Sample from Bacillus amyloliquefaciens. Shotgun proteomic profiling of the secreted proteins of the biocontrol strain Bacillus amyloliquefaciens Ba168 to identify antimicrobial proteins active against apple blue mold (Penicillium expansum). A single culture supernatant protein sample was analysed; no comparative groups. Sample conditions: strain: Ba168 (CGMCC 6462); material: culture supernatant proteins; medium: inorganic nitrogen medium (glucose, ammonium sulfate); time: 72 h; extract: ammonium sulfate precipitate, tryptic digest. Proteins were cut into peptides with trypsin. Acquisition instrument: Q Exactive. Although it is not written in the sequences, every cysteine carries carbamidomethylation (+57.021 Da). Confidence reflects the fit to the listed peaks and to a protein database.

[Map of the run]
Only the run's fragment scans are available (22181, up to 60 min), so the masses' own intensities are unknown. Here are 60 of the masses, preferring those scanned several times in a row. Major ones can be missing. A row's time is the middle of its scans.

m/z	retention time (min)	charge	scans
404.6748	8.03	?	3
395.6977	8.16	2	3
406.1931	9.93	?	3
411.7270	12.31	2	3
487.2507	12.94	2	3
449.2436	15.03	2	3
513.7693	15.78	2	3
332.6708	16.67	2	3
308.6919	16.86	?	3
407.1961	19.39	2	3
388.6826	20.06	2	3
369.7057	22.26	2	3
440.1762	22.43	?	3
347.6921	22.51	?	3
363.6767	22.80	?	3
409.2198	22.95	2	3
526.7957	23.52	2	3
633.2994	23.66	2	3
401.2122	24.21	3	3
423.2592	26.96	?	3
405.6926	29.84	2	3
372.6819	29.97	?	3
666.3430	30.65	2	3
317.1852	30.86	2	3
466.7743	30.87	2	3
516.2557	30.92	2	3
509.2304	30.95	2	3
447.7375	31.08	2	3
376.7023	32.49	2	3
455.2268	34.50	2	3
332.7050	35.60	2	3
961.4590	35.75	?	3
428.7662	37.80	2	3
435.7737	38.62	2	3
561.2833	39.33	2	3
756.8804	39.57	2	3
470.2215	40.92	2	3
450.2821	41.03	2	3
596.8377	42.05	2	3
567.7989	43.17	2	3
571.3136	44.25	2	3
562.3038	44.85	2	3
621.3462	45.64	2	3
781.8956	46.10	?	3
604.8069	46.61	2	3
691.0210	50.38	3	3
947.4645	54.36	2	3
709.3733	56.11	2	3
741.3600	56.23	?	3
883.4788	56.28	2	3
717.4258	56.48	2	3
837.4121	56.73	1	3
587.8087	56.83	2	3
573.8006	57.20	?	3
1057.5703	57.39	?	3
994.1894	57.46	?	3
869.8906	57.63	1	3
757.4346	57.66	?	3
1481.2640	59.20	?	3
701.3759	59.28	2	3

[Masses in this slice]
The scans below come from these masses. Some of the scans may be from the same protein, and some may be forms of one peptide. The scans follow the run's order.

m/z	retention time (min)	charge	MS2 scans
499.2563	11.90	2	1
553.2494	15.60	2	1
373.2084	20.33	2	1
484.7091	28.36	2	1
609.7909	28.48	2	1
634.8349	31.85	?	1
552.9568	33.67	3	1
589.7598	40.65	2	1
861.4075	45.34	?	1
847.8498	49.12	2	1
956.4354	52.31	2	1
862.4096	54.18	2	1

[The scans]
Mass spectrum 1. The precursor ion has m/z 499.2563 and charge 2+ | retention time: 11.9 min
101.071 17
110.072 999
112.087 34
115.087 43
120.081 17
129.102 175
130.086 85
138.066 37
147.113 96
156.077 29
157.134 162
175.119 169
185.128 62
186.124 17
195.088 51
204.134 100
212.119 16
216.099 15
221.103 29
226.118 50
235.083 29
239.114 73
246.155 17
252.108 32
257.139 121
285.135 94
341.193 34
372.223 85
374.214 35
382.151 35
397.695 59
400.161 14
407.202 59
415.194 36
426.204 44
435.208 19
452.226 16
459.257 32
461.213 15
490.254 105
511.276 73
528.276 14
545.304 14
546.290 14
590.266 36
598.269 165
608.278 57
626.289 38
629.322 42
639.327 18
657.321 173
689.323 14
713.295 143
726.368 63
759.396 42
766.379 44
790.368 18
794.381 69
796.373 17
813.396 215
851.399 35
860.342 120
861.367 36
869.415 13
Best hit: REEIEHGK (moderate)
Matched peaks: immonium H 110.07 | immonium R-NH3 112.09 | y1-H2O 129.10 | y1-NH3 130.09 | y1 147.11 | y2-H2O 186.12 | HG internal 195.09 | y2 204.13 | y3 341.19 | b6++ 397.70 | b3 415.19 | b7++ 426.20 | y4-H2O 452.23 | prec-H2O++ 490.25 | b4 528.28 | a5 629.32 | b5 657.32 | a6 766.38 | b6 794.38 | b7 851.40

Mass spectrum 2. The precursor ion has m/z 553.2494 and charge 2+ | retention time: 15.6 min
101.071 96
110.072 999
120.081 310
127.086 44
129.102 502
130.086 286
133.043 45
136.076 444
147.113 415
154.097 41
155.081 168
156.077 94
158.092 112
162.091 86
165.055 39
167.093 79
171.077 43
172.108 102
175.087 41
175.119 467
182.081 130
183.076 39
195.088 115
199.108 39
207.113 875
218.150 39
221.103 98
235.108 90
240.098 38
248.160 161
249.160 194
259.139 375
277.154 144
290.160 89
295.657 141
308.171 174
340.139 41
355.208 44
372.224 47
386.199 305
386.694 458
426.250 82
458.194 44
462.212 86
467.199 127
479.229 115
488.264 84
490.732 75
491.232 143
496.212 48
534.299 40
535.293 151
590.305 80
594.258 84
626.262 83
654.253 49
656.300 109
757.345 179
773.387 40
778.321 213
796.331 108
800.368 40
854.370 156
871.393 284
Best hit: SFNTDDAHAK (very strong)
Matched peaks: immonium H 110.07 | immonium F 120.08 | y1-H2O 129.10 | y1-NH3 130.09 | y1 147.11 | a2 207.11 | y2 218.15 | b2 235.11 | y3 355.21 | y4 426.25 | y6 656.30 | y7 757.35 | y8-NH3 854.37 | y8 871.39

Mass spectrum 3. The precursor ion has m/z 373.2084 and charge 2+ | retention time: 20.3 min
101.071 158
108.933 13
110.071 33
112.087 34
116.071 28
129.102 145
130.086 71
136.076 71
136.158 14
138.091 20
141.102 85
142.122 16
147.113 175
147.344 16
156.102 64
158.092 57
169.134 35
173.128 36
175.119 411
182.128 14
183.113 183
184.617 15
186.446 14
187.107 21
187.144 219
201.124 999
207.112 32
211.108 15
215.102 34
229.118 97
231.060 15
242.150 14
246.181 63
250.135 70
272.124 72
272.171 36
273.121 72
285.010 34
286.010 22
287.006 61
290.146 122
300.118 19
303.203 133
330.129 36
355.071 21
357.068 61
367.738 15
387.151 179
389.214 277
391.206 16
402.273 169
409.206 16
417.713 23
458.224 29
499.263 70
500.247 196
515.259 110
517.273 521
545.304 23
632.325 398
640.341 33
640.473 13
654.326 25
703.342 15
Best hit: LDDVGVK (weak); else IDDVGVK (weak)
Matched peaks for the leading candidate: y1-H2O 129.10 | y1-NH3 130.09 | y1 147.11 | a2 201.12 | b2-H2O 211.11 | b2 229.12 | y2 246.18 | DVG internal 272.12 | y3 303.20 | DDV internal 330.13 | DDVG internal 387.15 | y4 402.27 | y6 632.33

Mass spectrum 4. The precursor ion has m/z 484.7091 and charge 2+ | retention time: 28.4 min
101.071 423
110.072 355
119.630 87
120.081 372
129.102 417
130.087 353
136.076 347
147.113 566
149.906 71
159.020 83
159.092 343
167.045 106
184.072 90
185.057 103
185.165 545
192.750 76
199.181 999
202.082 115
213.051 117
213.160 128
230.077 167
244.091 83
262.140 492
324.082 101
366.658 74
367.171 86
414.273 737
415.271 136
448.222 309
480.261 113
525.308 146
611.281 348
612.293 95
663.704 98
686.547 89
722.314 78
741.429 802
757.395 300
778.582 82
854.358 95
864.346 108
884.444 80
Best hit: NDQYWDK (very strong)
Matched peaks: immonium Q 101.07 | y1-H2O 129.10 | y1-NH3 130.09 | immonium Y 136.08 | y1 147.11 | immonium W 159.09 | a2 202.08 | b2-NH3 213.05 | b2 230.08 | y2 262.14 | y3 448.22 | y4 611.28 | y5-NH3 722.31

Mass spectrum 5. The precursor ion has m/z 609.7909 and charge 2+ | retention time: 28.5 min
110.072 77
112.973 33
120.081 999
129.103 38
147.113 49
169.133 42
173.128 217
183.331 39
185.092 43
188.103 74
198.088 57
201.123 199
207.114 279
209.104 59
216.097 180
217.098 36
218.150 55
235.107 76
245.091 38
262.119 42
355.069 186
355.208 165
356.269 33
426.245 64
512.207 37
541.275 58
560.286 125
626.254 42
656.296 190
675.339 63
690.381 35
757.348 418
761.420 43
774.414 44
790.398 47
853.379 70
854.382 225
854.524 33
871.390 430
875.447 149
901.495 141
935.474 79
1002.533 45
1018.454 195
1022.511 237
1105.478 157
Against scan 2, this peptide measures about 113.08 Da heavier. Recurring here: that scan's y1, y2, y3, y4, y6, y7 and y8.
Best hit: LSFNTDDAHAK (very strong)
Matched peaks: immonium H 110.07 | immonium F 120.08 | y1-H2O 129.10 | y1 147.11 | a2 173.13 | NT-CO internal 188.10 | NT-H2O internal 198.09 | b2 201.12 | SF-CO internal 207.11 | AH internal 209.10 | NT internal 216.10 | SF-H2O internal 217.10 | y2 218.15 | SF internal 235.11 | FN internal 262.12 | y3 355.21 | y4 426.25 | y5 541.28 | y6 656.30 | y7 757.35 | y8-H2O 853.38 | y8 871.39 | y9 1018.45

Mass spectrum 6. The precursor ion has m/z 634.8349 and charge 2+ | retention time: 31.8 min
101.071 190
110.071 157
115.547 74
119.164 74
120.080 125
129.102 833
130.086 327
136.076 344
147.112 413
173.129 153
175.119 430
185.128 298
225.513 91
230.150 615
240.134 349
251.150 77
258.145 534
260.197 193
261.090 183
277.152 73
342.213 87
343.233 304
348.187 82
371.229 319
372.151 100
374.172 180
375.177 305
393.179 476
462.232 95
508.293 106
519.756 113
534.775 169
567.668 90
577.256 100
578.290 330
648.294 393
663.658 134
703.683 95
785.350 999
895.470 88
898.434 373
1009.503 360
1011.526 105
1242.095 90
Best hit: ISGLIHADEASR (very strong)
Matched peaks: immonium H 110.07 | a2 173.13 | y1 175.12 | a3 230.15 | b3-H2O 240.13 | IH internal 251.15 | b3 258.15 | a4 343.23 | b4 371.23 | y7++ 393.18 | y4 462.23 | y10++ 534.78 | y5 577.26 | y11++ 578.29 | y6 648.29 | y7 785.35 | y8 898.43 | y9 1011.53

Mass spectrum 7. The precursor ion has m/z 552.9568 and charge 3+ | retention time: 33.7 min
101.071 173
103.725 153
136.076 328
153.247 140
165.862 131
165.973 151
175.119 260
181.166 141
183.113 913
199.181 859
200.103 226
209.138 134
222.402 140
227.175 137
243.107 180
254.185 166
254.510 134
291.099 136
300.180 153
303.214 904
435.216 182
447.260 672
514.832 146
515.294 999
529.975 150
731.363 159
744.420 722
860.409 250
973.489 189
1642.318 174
Best hit: LLNQSQLETDPDKR (very strong)
Matched peaks: immonium Q 101.07 | y1 175.12 | a2 199.18 | b2 227.18 | NQ internal 243.11 | y2 303.21 | y4 515.29 | y6 731.36 | y7 860.41 | y8 973.49

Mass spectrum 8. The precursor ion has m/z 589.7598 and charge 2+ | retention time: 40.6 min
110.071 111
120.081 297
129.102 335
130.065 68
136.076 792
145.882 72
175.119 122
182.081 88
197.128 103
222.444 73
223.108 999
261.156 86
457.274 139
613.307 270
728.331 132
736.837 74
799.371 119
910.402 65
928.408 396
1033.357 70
Best hit: SYEADQFYR (very strong)
Matched peaks: immonium F 120.08 | immonium Y 136.08 | y1 175.12 | a2 223.11 | y4 613.31 | y5 728.33 | y6 799.37 | y7-H2O 910.40 | y7 928.41

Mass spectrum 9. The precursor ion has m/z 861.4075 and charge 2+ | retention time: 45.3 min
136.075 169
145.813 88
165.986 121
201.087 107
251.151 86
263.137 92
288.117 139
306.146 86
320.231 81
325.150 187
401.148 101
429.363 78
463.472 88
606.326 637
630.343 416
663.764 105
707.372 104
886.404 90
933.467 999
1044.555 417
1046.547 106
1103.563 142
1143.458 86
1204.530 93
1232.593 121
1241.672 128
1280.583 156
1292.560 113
Best hit: ETGMAEGLPETPAYQK (very strong)
Matched peaks: immonium Y 136.08 | AE internal 201.09 | b3 288.12 | b4-H2O 401.15 | y5 606.33 | y6 707.37 | b9 886.40 | y8 933.47 | y9 1046.55 | y10 1103.56 | y11 1232.59

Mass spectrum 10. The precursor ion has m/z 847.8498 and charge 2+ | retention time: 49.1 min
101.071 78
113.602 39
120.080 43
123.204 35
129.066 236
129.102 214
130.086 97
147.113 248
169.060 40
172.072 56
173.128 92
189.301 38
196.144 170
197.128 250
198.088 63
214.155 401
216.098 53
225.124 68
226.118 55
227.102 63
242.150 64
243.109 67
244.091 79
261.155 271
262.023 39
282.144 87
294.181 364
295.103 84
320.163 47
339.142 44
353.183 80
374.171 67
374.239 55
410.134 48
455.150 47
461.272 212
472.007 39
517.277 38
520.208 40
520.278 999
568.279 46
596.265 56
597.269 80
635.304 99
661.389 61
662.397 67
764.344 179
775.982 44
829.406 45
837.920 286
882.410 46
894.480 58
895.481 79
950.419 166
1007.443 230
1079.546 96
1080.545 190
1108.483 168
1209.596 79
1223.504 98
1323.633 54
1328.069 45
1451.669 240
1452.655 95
Best hit: EGGNNDTGWEDPEFK (very strong)
Matched peaks: immonium F 120.08 | y1-H2O 129.10 | y1-NH3 130.09 | y1 147.11 | b2-H2O 169.06 | a3 216.10 | b3 244.09 | y2 294.18 | PEF internal 374.17 | b5-NH3 455.15 | y4 520.28 | y5 635.30 | y6 764.34 | y7 950.42 | y8 1007.44 | y9 1108.48 | y10 1223.50

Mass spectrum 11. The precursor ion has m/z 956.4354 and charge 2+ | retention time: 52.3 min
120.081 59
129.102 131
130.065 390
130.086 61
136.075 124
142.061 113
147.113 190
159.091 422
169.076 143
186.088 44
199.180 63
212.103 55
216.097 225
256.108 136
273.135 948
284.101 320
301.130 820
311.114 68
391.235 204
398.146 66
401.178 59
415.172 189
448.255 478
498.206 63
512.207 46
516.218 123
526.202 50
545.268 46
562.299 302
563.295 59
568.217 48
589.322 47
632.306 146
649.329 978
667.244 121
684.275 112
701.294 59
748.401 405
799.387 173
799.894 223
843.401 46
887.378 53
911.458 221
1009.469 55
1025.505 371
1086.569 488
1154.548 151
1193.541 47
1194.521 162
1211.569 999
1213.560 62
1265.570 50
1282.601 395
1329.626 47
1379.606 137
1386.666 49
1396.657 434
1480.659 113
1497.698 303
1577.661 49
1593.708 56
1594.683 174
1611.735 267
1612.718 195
Best hit: NWNTNAGENYVSNGPFK (very strong)
Matched peaks: immonium F 120.08 | y1-H2O 129.10 | y1-NH3 130.09 | immonium Y 136.08 | y1 147.11 | immonium W 159.09 | NA internal 186.09 | NT internal 216.10 | a2 273.14 | b2-NH3 284.10 | b2 301.13 | y3 391.24 | b3-NH3 398.15 | NTNA internal 401.18 | b3 415.17 | y4 448.26 | b4-H2O 498.21 | b4 516.22 | y5-NH3 545.27 | y5 562.30 | y6-NH3 632.31 | y6 649.33 | b6-NH3 684.28 | b6 701.29 | y7 748.40 | y8 911.46 | y9 1025.51 | y10 1154.55 | y11 1211.57 | y12-NH3 1265.57 | y12 1282.60 | y13 1396.66 | y14-NH3 1480.66 | y14 1497.70 | y15 1611.74

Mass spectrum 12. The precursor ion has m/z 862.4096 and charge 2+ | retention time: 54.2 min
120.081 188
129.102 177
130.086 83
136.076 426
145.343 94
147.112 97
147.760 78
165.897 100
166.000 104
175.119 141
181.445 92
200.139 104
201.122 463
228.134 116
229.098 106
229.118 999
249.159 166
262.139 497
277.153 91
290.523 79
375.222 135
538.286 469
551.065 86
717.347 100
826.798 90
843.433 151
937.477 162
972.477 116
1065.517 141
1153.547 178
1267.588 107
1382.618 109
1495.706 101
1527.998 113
Best hit: VELDNSEWNVYIDK (very strong)
Matched peaks: y1-H2O 129.10 | y1-NH3 130.09 | immonium Y 136.08 | y1 147.11 | a2 201.12 | b2 229.12 | YI-CO internal 249.16 | y2 262.14 | YI internal 277.15 | y3 375.22 | y4 538.29 | y7 937.48 | y9 1153.55 | y10 1267.59 | y11 1382.62 | y12 1495.71

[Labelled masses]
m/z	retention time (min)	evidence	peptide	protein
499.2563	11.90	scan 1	REEIEHGK (uncertain)	dfnH, if the peptide is right
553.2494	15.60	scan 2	SFNTDDAHAK	ABC transporter substrate-binding protein (A0AAP7TCT3)
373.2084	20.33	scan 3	LDDVGVK (I or L uncertain)	ABC transporter substrate-binding protein (A0AAP7TCT3)
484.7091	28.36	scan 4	NDQYWDK	ABC transporter substrate-binding protein (A0AAP7TCT3)
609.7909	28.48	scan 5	LSFNTDDAHAK	ABC transporter substrate-binding protein (A0AAP7TCT3)
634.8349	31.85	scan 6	ISGLIHADEASR	dfnH
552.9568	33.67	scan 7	LLNQSQLETDPDKR	ABC transporter substrate-binding protein (A0AAP7TCT3)
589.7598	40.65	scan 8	SYEADQFYR	dfnH
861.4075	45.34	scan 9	ETGMAEGLPETPAYQK	dfnH
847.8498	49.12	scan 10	EGGNNDTGWEDPEFK	ABC transporter substrate-binding protein (A0AAP7TCT3)
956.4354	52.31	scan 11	NWNTNAGENYVSNGPFK	a variant or close relative of ABC transporter substrate-binding protein (A0AAP7TCT3)
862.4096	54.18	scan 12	VELDNSEWNVYIDK	ABC transporter substrate-binding protein (A0AAP7TCT3)

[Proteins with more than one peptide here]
- Scans 2, 3, 4, 5, 7, 10, 11 and 12: 8 peptides of ABC transporter substrate-binding protein (BKP66_04025, A0AAP7TCT3) or of its close relatives.
- Scans 6, 8 and 9: 3 peptides of Difficidin polyketide synthase (dfnH, A0A1S6KMD2). These scans cover residues 715-726, 922-930 and 1900-1915 of its 2572 residues. Scan 1 may belong here too.